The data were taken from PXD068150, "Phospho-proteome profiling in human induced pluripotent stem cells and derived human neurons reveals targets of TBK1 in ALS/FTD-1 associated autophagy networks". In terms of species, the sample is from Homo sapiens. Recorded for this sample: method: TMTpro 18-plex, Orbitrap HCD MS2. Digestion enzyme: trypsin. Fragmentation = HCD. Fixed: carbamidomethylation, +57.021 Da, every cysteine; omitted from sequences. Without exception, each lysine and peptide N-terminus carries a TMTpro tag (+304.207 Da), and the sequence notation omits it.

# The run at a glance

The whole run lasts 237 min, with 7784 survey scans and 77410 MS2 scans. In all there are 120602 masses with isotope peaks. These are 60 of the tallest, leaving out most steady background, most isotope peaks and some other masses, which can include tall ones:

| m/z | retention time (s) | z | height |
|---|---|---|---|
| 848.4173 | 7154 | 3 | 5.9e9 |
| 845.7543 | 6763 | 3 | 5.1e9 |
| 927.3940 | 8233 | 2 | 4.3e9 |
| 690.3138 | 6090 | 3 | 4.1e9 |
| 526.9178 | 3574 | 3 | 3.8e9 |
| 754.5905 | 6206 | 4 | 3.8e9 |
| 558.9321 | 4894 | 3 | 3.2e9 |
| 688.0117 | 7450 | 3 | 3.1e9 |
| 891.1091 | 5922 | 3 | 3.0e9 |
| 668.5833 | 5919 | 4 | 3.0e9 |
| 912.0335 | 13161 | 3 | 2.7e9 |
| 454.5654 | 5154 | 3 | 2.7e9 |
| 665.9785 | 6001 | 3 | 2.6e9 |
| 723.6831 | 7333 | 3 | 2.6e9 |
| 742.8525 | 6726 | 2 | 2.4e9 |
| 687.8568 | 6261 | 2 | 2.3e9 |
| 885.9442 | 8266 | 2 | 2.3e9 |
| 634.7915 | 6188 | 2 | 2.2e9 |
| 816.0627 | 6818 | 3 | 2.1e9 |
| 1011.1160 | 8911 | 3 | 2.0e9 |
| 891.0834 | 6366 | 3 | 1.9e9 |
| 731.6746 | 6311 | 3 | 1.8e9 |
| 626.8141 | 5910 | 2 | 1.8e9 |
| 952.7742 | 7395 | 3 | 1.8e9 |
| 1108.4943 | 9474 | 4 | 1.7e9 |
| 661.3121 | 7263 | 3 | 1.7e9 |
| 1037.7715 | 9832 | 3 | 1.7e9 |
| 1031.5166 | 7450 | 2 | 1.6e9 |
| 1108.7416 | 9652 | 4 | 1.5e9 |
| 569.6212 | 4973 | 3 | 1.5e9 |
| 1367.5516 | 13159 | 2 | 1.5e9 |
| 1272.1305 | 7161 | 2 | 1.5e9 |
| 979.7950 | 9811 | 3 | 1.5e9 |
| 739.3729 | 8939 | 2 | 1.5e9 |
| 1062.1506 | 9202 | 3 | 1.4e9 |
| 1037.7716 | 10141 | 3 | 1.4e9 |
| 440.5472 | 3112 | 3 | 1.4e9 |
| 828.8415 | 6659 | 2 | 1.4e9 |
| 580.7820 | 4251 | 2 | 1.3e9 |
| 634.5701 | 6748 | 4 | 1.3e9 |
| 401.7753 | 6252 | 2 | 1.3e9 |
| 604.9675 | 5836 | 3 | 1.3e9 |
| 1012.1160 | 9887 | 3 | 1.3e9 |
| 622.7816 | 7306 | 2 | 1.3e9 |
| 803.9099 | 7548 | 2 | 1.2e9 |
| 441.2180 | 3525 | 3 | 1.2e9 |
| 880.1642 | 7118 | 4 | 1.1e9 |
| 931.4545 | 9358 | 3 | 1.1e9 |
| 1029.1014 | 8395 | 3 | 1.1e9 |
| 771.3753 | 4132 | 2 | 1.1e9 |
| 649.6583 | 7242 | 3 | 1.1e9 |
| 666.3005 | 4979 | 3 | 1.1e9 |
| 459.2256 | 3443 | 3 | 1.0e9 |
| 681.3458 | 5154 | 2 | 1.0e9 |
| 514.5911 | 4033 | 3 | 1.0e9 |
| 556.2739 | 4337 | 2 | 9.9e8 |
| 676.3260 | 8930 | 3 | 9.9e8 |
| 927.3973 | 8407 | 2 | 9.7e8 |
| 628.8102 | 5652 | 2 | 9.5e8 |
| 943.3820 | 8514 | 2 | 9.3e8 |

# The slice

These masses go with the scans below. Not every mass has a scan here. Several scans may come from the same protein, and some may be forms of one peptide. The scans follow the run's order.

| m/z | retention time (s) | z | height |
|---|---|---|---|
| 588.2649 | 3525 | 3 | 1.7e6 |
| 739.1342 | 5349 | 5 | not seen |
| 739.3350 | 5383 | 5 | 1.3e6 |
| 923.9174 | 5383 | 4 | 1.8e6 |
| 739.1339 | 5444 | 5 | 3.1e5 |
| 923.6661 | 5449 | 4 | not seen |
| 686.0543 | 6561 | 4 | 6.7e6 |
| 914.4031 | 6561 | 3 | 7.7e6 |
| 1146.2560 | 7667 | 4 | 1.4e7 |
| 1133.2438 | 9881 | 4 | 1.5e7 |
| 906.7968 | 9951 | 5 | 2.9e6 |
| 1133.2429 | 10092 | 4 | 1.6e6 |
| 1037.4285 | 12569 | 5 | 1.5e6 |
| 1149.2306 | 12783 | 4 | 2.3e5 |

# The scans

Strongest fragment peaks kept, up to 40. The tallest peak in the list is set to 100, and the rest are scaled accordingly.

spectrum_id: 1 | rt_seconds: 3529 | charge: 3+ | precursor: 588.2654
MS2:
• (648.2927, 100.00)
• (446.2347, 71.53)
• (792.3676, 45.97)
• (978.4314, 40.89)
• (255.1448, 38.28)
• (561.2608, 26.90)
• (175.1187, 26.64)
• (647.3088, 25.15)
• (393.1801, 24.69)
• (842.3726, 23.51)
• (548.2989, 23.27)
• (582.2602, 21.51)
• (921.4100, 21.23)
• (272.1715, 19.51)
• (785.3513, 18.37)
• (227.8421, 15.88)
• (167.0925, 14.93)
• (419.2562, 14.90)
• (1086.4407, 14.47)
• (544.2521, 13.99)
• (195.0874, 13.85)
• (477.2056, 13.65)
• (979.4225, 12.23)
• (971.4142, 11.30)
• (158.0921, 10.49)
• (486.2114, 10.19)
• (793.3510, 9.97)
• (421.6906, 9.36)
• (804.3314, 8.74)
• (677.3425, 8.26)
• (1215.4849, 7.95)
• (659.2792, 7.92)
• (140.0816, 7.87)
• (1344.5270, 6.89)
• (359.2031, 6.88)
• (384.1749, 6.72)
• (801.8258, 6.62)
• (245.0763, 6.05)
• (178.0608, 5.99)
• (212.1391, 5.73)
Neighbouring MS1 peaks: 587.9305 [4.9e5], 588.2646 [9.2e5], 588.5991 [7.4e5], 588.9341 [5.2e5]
Labelled peaks:
  158.09 y1-NH3
  167.09 GH-CO internal
  175.12 y1
  195.09 GH internal
  245.08 ED internal
  255.14 y2-NH3
  272.17 y2
  359.20 y3
  384.17 y7-H2O²⁺
  393.18 y7²⁺
  419.26 b1
  421.69 y8²⁺
  446.23 y4
  477.21 y9-H2O²⁺
  486.21 y9²⁺
  548.30 b2
  561.26 y5
  582.26 precursor-H2O³⁺
  648.29 y6
  659.28 b9²⁺
  677.34 b3
  785.35 y7
  792.37 b4
  842.37 y8
  921.41 b5
  971.41 y9
  978.43 b6
  1086.44 y10
  1215.48 y11
  1344.53 y12
Best candidate: NEEDEGHSN(+0.98)SSPR
Estimated probability: 0.99
From: Heterogeneous nuclear ribonucleoprotein D0 (HNRNPD, Q14103)

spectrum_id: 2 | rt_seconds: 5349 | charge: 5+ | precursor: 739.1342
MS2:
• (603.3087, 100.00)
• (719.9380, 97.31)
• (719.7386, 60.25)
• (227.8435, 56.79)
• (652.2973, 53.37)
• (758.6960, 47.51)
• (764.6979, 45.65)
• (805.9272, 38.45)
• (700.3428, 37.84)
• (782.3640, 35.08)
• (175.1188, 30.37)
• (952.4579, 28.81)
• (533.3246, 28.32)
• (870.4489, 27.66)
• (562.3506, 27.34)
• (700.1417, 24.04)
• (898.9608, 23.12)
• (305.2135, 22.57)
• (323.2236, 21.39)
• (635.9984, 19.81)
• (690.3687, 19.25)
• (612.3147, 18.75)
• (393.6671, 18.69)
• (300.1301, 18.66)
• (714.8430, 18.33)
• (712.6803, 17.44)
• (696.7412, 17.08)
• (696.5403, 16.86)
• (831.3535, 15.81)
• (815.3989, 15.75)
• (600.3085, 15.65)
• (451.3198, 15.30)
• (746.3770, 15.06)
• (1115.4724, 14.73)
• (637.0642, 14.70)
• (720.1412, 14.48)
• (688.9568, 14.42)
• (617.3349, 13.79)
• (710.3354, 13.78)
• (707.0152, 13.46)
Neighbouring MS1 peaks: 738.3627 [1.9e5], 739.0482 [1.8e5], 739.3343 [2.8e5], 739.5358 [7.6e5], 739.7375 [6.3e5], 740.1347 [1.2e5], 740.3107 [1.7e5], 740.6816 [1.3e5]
Labelled peaks:
  175.12 y1
  305.21 whole tag
  533.32 b2
  562.35 b5²⁺
  600.31 y6-NH3
  603.31 y11-H3PO4²⁺
  617.33 y6
  652.30 y11²⁺
  746.38 y7
  805.93 b9²⁺
  815.40 y8-H3PO4
  870.45 b10²⁺
  898.96 b11²⁺
  952.46 y9-H3PO4
Best candidate: IDASKNEEDEGHSNSS(+79.97)PRHS(+79.97)EAATAQR
Estimated probability: 0.85
Could also be: none of these, probability 0.15
From: Heterogeneous nuclear ribonucleoprotein D0 (HNRNPD, Q14103)

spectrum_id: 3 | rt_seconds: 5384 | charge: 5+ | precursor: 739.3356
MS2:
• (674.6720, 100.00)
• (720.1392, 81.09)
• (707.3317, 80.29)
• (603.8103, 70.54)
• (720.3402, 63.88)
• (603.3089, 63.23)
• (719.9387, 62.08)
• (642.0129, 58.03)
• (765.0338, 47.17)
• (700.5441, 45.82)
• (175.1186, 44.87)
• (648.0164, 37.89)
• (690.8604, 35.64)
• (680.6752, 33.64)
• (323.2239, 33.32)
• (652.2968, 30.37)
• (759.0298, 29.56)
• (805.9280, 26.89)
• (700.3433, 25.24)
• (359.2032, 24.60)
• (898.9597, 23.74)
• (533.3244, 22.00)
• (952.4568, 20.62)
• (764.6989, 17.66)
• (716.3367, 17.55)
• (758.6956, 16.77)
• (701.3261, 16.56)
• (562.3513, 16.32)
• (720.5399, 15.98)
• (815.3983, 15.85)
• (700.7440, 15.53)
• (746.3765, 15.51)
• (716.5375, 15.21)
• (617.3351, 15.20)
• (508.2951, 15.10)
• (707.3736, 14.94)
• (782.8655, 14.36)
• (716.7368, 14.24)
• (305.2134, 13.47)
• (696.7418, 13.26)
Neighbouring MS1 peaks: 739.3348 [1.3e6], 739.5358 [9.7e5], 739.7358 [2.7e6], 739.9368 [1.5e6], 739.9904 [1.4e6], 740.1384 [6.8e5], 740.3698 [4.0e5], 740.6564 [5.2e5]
Labelled peaks:
  175.12 y1
  305.21 whole tag
  533.32 b2
  562.35 b5²⁺
  603.31 y11-H3PO4²⁺
  603.81 y11-H3PO4²⁺ isotope
  617.34 y6
  652.30 y11²⁺
  746.38 y7
  805.93 b9²⁺
  815.40 y8-H3PO4
  898.96 b11²⁺
  952.46 y9-H3PO4
Best candidate: IDASKNEEDEGHSNSS(+79.97)PRHS(+79.97)EAATAQR isolated at M+1
Estimated probability: 0.75
Could also be: IDASKNEEDEGHS(+79.97)N(+0.98)SSPRHS(+79.97)EAATAQR, probability 0.05; none of these, probability 0.20
From: Heterogeneous nuclear ribonucleoprotein D0 (HNRNPD, Q14103)

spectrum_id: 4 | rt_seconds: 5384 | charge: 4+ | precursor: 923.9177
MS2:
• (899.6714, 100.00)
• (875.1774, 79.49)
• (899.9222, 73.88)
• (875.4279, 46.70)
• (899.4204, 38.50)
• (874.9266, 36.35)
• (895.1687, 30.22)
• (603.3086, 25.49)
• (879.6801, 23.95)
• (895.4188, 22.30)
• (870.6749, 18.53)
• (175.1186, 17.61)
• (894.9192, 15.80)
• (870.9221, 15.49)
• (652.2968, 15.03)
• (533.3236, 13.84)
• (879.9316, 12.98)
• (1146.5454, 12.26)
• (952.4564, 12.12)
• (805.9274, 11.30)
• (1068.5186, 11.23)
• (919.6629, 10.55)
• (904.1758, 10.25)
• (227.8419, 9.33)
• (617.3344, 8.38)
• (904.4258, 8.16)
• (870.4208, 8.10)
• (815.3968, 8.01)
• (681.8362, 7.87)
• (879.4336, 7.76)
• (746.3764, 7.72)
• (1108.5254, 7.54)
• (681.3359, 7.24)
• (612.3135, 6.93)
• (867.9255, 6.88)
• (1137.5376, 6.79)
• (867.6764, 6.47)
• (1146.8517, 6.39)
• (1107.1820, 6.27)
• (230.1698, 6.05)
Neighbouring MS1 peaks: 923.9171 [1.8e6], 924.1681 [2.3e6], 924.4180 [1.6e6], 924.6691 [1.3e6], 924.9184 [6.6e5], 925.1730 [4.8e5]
Labelled peaks:
  175.12 y1
  533.32 b2
  603.31 y11-H3PO4²⁺
  617.33 y6
  652.30 y11²⁺
  746.38 y7
  805.93 b9²⁺
  815.40 y8-H3PO4
  952.46 y9-H3PO4
Best candidate: IDASKNEEDEGHSNSS(+79.97)PRHS(+79.97)EAATAQR isolated at M+1
Estimated probability: 0.60
Could also be: IDASKNEEDEGHSN(+0.98)S(+79.97)SPRHS(+79.97)EAATAQR, probability 0.20; none of these, probability 0.20
From: Heterogeneous nuclear ribonucleoprotein D0 (HNRNPD, Q14103), if the peptide is right

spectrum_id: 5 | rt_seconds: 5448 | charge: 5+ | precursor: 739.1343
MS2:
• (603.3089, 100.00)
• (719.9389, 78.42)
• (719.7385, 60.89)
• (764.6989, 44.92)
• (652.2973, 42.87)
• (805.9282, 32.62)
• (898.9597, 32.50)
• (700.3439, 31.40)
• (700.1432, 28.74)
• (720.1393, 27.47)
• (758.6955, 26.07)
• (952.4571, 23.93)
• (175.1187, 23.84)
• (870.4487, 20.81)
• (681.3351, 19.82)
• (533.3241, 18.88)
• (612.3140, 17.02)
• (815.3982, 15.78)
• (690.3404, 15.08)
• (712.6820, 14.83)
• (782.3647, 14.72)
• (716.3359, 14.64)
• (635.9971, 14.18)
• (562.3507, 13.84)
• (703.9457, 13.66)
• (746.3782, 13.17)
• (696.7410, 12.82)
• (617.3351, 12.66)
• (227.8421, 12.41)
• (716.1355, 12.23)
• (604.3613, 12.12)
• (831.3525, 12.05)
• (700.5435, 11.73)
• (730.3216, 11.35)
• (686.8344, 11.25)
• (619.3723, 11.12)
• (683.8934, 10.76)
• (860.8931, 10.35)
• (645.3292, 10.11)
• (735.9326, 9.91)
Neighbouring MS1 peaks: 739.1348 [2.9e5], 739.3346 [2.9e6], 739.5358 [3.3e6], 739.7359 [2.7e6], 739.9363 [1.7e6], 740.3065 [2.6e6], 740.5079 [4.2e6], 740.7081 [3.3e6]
Same precursor as scan 2, but 2 min later. The peaks in common include scan 2's b5²⁺, b9²⁺, b10²⁺, b11²⁺, y1, y6, y7 and y11²⁺.
Labelled peaks:
  175.12 y1
  533.32 b2
  562.35 b5²⁺
  603.31 y11-H3PO4²⁺
  604.36 b3
  617.34 y6
  619.37 b6²⁺
  645.33 b12³⁺
  652.30 y11²⁺
  683.89 b7²⁺
  730.32 y13-H3PO4²⁺
  746.38 y7
  805.93 b9²⁺
  815.40 y8-H3PO4
  870.45 b10²⁺
  898.96 b11²⁺
  952.46 y9-H3PO4
Best candidate: IDASKNEEDEGHSNSS(+79.97)PRHS(+79.97)EAATAQR
Estimated probability: 0.85
Could also be: none of these, probability 0.15
From: Heterogeneous nuclear ribonucleoprotein D0 (HNRNPD, Q14103)

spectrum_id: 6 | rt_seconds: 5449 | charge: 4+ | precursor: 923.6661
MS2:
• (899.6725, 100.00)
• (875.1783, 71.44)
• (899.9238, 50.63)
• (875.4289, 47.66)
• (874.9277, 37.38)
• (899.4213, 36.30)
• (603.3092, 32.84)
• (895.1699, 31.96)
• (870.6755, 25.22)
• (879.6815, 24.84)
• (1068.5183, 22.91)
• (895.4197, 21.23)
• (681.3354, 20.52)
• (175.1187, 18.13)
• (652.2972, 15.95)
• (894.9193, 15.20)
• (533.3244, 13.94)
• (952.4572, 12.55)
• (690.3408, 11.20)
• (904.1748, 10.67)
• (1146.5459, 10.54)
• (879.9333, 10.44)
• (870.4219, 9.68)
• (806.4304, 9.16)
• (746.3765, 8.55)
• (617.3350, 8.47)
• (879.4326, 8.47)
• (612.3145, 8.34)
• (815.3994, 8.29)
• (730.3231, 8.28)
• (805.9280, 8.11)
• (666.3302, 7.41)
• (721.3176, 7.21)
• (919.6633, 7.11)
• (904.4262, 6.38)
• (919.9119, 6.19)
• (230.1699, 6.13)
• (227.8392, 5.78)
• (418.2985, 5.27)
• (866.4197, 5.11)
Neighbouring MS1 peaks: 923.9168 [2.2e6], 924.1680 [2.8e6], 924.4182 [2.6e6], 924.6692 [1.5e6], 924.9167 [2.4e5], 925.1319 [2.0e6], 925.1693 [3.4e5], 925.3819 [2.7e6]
The same neutral mass as scan 5, in a different charge state and at about the same time. Shared peaks include scan 5's b2, b9²⁺, y1, y6, y7 and y11²⁺.
Labelled peaks:
  175.12 y1
  418.30 b1
  533.32 b2
  603.31 y11-H3PO4²⁺
  617.34 y6
  652.30 y11²⁺
  730.32 y13-H3PO4²⁺
  746.38 y7
  805.93 b9²⁺
  806.43 b9²⁺ isotope
  815.40 y8-H3PO4
  952.46 y9-H3PO4
Best candidate: IDASKNEEDEGHSNSS(+79.97)PRHS(+79.97)EAATAQR
Estimated probability: 0.80
Could also be: none of these, probability 0.20
From: Heterogeneous nuclear ribonucleoprotein D0 (HNRNPD, Q14103), if the peptide is right

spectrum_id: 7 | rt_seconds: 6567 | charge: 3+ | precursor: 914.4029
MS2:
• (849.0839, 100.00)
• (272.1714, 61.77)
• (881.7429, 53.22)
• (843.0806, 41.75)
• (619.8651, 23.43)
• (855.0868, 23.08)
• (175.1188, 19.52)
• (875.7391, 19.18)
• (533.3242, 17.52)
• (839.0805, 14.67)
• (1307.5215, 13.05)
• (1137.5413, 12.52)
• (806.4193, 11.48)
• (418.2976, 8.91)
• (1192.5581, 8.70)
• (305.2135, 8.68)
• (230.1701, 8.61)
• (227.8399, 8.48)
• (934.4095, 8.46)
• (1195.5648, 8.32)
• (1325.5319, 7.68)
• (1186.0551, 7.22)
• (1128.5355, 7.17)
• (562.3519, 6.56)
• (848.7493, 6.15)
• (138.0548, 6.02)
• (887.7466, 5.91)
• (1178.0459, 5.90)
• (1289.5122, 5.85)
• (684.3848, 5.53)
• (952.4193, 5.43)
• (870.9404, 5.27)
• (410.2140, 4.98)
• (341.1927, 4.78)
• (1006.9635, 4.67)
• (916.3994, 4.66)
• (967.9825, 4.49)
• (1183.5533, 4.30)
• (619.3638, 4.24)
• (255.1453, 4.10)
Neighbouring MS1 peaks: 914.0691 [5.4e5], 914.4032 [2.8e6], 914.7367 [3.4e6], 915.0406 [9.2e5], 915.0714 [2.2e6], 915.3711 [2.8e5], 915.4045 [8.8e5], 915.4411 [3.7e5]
Against scan 2, this peptide measures about 950.45 Da lighter. Recurring here: scan 2's b2, b5²⁺ and y1.
Labelled peaks:
  175.12 y1
  255.15 y2-NH3
  272.17 y2
  305.21 whole tag
  341.19 y3-H3PO4
  418.30 b1
  533.32 b2
  562.35 b5²⁺
  619.87 b6²⁺
  684.38 b7²⁺
  806.42 b9²⁺
  870.94 b10²⁺
  881.74 precursor-H3PO4³⁺
  967.98 b12²⁺
Best candidate: IDASKN(+0.98)EEDEGHS(+79.97)NSS(+79.97)PR
Estimated probability: 0.85
Could also be: none of these, probability 0.15
From: Heterogeneous nuclear ribonucleoprotein D0 (HNRNPD, Q14103)

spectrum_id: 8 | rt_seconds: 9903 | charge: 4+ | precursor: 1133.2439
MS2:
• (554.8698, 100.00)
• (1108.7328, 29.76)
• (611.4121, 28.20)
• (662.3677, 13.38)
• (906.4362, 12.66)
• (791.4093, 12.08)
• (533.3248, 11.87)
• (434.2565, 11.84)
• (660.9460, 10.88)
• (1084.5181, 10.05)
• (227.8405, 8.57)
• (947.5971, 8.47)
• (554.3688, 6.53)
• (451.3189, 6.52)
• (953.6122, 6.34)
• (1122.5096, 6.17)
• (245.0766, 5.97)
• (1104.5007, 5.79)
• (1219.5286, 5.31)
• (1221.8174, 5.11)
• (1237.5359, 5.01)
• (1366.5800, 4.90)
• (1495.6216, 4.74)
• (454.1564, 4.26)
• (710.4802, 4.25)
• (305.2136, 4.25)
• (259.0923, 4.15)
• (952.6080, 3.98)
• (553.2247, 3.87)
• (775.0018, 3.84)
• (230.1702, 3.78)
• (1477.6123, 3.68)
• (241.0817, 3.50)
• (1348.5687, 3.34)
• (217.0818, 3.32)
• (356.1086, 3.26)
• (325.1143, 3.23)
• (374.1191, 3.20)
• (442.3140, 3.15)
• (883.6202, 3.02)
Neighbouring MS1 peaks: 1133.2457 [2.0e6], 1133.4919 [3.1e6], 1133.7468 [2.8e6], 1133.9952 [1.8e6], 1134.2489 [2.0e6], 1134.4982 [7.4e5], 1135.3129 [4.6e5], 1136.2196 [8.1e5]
Labelled peaks:
  217.08 SE internal
  241.08 EE-H2O internal
  245.08 ED internal
  259.09 EE internal
  305.21 whole tag
  356.11 EED-H2O internal
  374.12 EED internal
  434.26 b1
  442.31 y2²⁺
  451.32 y1
  533.32 b2
  554.87 y4²⁺
  611.41 y5²⁺
  660.95 y6²⁺
  662.37 b3
  710.48 y7²⁺
  775.00 y8²⁺
  791.41 b4
  883.62 y2
  906.44 b5
  1104.50 b7-H2O
  1108.73 y4
  1122.51 b7
  1219.53 b8-H2O
  1221.82 y5
  1237.54 b8
  1348.57 b9-H2O
  1366.58 b9
  1477.61 b10-H2O
  1495.62 b10
Best candidate: EVEEDSEDEEM(+15.99)S(+79.97)EDEEDDS(+79.97)SGEEVVIPQKK
Estimated probability: 0.40
Could also be: EVEEDSEDEEM(+15.99)S(+79.97)EDEEDDSS(+79.97)GEEVVIPQKK, probability 0.35; EVEEDSEDEEM(+15.99)SEDEEDDS(+79.97)S(+79.97)GEEVVIPQKK, probability 0.25
Localization is not certain.
From: Nucleolin (NCL, P19338)

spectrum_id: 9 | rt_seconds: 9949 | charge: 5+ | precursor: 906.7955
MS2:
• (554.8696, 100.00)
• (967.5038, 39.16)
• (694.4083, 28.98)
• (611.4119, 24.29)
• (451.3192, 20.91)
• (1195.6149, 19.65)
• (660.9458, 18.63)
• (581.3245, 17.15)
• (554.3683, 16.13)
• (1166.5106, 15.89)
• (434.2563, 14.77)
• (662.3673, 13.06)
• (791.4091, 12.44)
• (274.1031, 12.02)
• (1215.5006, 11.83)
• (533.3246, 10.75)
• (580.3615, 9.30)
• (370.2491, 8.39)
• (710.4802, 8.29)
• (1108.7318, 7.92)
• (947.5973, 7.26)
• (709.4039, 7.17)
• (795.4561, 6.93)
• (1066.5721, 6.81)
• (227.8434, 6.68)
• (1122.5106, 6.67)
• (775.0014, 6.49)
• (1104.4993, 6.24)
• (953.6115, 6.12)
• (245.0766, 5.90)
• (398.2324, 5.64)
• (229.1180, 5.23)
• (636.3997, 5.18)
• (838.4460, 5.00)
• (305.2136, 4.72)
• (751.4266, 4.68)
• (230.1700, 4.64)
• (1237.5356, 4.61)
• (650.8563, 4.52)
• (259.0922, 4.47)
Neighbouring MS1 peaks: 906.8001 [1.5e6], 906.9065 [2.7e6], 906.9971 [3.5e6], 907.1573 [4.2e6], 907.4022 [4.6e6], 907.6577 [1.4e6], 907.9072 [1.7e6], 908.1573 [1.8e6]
Labelled peaks:
  229.12 VE internal
  245.08 ED internal
  259.09 EE internal
  274.10 SGE internal
  305.21 whole tag
  370.25 y4³⁺
  434.26 b1
  451.32 y1
  533.32 b2
  554.87 y4²⁺
  611.41 y5²⁺
  660.95 y6²⁺
  662.37 b3
  710.48 y7²⁺
  775.00 y8²⁺
  791.41 b4
  1104.50 b7-H2O
  1108.73 y4
  1122.51 b7
  1237.54 b8
Best candidate: EVEEDSEDEEM(+15.99)S(+79.97)EDEEDDS(+79.97)SGEEVVIPQKK
Estimated probability: 0.30
Could also be: EVEEDSEDEEM(+15.99)S(+79.97)EDEEDDSS(+79.97)GEEVVIPQKK, probability 0.30; EVEEDSEDEEM(+15.99)SEDEEDDS(+79.97)S(+79.97)GEEVVIPQKK, probability 0.25
Localization is not certain.
From: Nucleolin (NCL, P19338)

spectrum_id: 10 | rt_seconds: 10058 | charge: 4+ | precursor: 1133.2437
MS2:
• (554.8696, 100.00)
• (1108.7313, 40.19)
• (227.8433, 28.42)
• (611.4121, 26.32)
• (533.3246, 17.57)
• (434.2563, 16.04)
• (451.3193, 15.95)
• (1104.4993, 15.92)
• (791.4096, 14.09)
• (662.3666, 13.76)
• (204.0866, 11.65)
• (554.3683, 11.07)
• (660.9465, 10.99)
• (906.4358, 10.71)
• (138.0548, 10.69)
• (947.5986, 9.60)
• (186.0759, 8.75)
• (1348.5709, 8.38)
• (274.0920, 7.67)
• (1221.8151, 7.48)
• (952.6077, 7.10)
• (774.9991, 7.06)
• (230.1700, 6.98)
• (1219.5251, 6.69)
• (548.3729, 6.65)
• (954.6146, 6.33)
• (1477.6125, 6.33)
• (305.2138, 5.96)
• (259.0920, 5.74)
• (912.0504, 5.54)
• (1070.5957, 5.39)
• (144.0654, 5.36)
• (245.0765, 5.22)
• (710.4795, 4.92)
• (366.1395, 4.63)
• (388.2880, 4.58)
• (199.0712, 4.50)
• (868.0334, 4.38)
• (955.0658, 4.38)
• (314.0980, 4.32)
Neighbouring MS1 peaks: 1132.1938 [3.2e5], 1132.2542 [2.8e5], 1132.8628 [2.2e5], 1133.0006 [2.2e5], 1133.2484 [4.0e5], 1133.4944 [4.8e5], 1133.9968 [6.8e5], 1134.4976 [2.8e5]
Labelled peaks:
  245.08 ED internal
  259.09 EE internal
  305.21 whole tag
  434.26 b1
  451.32 y1
  533.32 b2
  554.87 y4²⁺
  611.41 y5²⁺
  660.95 y6²⁺
  662.37 b3
  710.48 y7²⁺
  775.00 y8²⁺
  791.41 b4
  868.03 y10²⁺
  906.44 b5
  955.07 y12²⁺
  1104.50 b7-H3PO4
  1108.73 y4
  1219.53 b8-H3PO4
  1221.82 y5
  1348.57 b9-H3PO4
  1477.61 b10-H3PO4
Best candidate: EVEEDS(+79.97)EDEEM(+15.99)S(+79.97)EDEEDDSSGEEVVIPQKK
Estimated probability: 0.85
Could also be: EVEEDS(+79.97)EDEEM(+15.99)SEDEEDDSS(+79.97)GEEVVIPQKK, probability 0.05; EVEEDS(+79.97)EDEEM(+15.99)SEDEEDDS(+79.97)SGEEVVIPQKK, probability 0.05
Localization is not certain.
From: Nucleolin (NCL, P19338)

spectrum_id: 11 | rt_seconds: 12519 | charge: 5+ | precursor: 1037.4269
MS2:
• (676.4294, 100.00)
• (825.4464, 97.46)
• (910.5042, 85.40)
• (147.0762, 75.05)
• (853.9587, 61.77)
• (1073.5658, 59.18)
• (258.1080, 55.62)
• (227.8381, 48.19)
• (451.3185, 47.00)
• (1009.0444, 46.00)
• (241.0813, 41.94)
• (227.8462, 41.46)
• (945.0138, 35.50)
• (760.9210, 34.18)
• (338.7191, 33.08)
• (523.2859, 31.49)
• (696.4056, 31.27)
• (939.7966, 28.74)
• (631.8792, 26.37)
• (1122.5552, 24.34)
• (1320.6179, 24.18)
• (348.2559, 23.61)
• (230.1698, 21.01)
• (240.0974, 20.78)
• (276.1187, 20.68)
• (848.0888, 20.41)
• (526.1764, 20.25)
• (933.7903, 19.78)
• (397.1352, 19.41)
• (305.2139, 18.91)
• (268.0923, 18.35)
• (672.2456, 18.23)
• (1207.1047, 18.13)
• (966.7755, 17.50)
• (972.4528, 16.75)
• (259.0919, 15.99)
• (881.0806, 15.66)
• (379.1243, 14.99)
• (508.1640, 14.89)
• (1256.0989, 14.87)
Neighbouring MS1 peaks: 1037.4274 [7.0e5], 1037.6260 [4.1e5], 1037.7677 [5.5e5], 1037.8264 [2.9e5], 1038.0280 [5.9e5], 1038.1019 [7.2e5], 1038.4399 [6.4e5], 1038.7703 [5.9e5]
Labelled peaks:
  305.21 whole tag
  338.72 y3²⁺
  451.32 y1
  523.29 b2
  676.43 y3
Best candidate: M(+15.99)APPPKEVEEDS(+79.97)EDEEMS(+79.97)EDEEDDS(+79.97)S(+79.97)GEEVVIPQK
Estimated probability: 0.35
Could also be: none of these, probability 0.65
From: Nucleolin (NCL, P19338), if the peptide is right

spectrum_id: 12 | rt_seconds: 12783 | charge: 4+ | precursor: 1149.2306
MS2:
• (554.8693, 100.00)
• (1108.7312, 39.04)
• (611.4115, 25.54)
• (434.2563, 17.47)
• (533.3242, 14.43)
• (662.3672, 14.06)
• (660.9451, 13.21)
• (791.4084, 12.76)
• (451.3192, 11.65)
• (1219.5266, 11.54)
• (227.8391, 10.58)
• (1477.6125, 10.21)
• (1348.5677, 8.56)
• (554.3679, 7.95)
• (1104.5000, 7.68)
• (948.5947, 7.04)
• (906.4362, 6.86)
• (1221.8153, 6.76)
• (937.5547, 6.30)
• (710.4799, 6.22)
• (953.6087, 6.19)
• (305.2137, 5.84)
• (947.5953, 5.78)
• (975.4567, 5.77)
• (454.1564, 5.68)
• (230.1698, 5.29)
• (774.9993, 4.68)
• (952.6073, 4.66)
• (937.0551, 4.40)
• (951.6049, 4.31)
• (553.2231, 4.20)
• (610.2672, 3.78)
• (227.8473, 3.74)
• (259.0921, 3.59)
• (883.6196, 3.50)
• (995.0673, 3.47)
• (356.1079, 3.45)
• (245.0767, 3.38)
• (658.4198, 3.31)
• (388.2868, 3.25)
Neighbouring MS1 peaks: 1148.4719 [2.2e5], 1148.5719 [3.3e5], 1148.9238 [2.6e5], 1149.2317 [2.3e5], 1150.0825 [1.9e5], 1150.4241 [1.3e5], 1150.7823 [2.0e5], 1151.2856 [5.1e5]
Labelled peaks:
  245.08 ED internal
  259.09 EE internal
  305.21 whole tag
  434.26 b1
  451.32 y1
  533.32 b2
  554.87 y4²⁺
  611.41 y5²⁺
  658.42 PQK internal
  660.95 y6²⁺
  662.37 b3
  710.48 y7²⁺
  775.00 y8²⁺
  791.41 b4
  883.62 y2
  906.44 b5
  975.46 b6-H3PO4
  1104.50 b7-H3PO4
  1108.73 y4
  1219.53 b8-H3PO4
  1221.82 y5
  1348.57 b9-H3PO4
  1477.61 b10-H3PO4
Best candidate: EVEEDS(+79.97)EDEEMS(+79.97)EDEEDDS(+79.97)SGEEVVIPQKK
Estimated probability: 0.35
Could also be: EVEEDS(+79.97)EDEEMS(+79.97)EDEEDDSS(+79.97)GEEVVIPQKK, probability 0.35; EVEEDS(+79.97)EDEEMSEDEEDDS(+79.97)S(+79.97)GEEVVIPQKK, probability 0.25
Localization is not certain.
From: Nucleolin (NCL, P19338)

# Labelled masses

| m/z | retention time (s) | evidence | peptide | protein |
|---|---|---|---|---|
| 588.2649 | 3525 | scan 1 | NEEDEGHSN(+0.98)SSPR | HNRNPD |
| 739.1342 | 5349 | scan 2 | IDASKNEEDEGHSNSS(+79.97)PRHS(+79.97)EAATAQR | HNRNPD |
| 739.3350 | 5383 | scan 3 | IDASKNEEDEGHSNSS(+79.97)PRHS(+79.97)EAATAQR isolated at M+1 (modification uncertain) | HNRNPD |
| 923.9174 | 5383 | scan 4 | IDASKNEEDEGHSNSS(+79.97)PRHS(+79.97)EAATAQR isolated at M+1 (uncertain) | HNRNPD, if the peptide is right |
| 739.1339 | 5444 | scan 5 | IDASKNEEDEGHSNSS(+79.97)PRHS(+79.97)EAATAQR | HNRNPD |
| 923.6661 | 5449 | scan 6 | IDASKNEEDEGHSNSS(+79.97)PRHS(+79.97)EAATAQR (uncertain) | HNRNPD, if the peptide is right |
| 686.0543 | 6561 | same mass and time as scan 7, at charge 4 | IDASKN(+0.98)EEDEGHS(+79.97)NSS(+79.97)PR | HNRNPD |
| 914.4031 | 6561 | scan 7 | IDASKN(+0.98)EEDEGHS(+79.97)NSS(+79.97)PR | HNRNPD |
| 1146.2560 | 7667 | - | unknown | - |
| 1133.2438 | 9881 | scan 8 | EVEEDSEDEEM(+15.99)S(+79.97)EDEEDDS(+79.97)SGEEVVIPQKK (site uncertain) | NCL |
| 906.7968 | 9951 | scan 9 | EVEEDSEDEEM(+15.99)S(+79.97)EDEEDDS(+79.97)SGEEVVIPQKK (site uncertain) | NCL |
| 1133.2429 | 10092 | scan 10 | EVEEDS(+79.97)EDEEM(+15.99)S(+79.97)EDEEDDSSGEEVVIPQKK (site uncertain) | NCL |
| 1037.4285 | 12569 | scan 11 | M(+15.99)APPPKEVEEDS(+79.97)EDEEMS(+79.97)EDEEDDS(+79.97)S(+79.97)GEEVVIPQK (only a guess) | NCL, if the peptide is right |
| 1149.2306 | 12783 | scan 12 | EVEEDS(+79.97)EDEEMS(+79.97)EDEEDDS(+79.97)SGEEVVIPQKK (site uncertain) | NCL |

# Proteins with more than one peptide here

- Scans 1, 2, 3, 5 and 7: 3 peptides of Heterogeneous nuclear ribonucleoprotein D0 (HNRNPD, Q14103). These scans cover residues 68-94 of its 355 residues. Scans 4 and 6 may belong here too.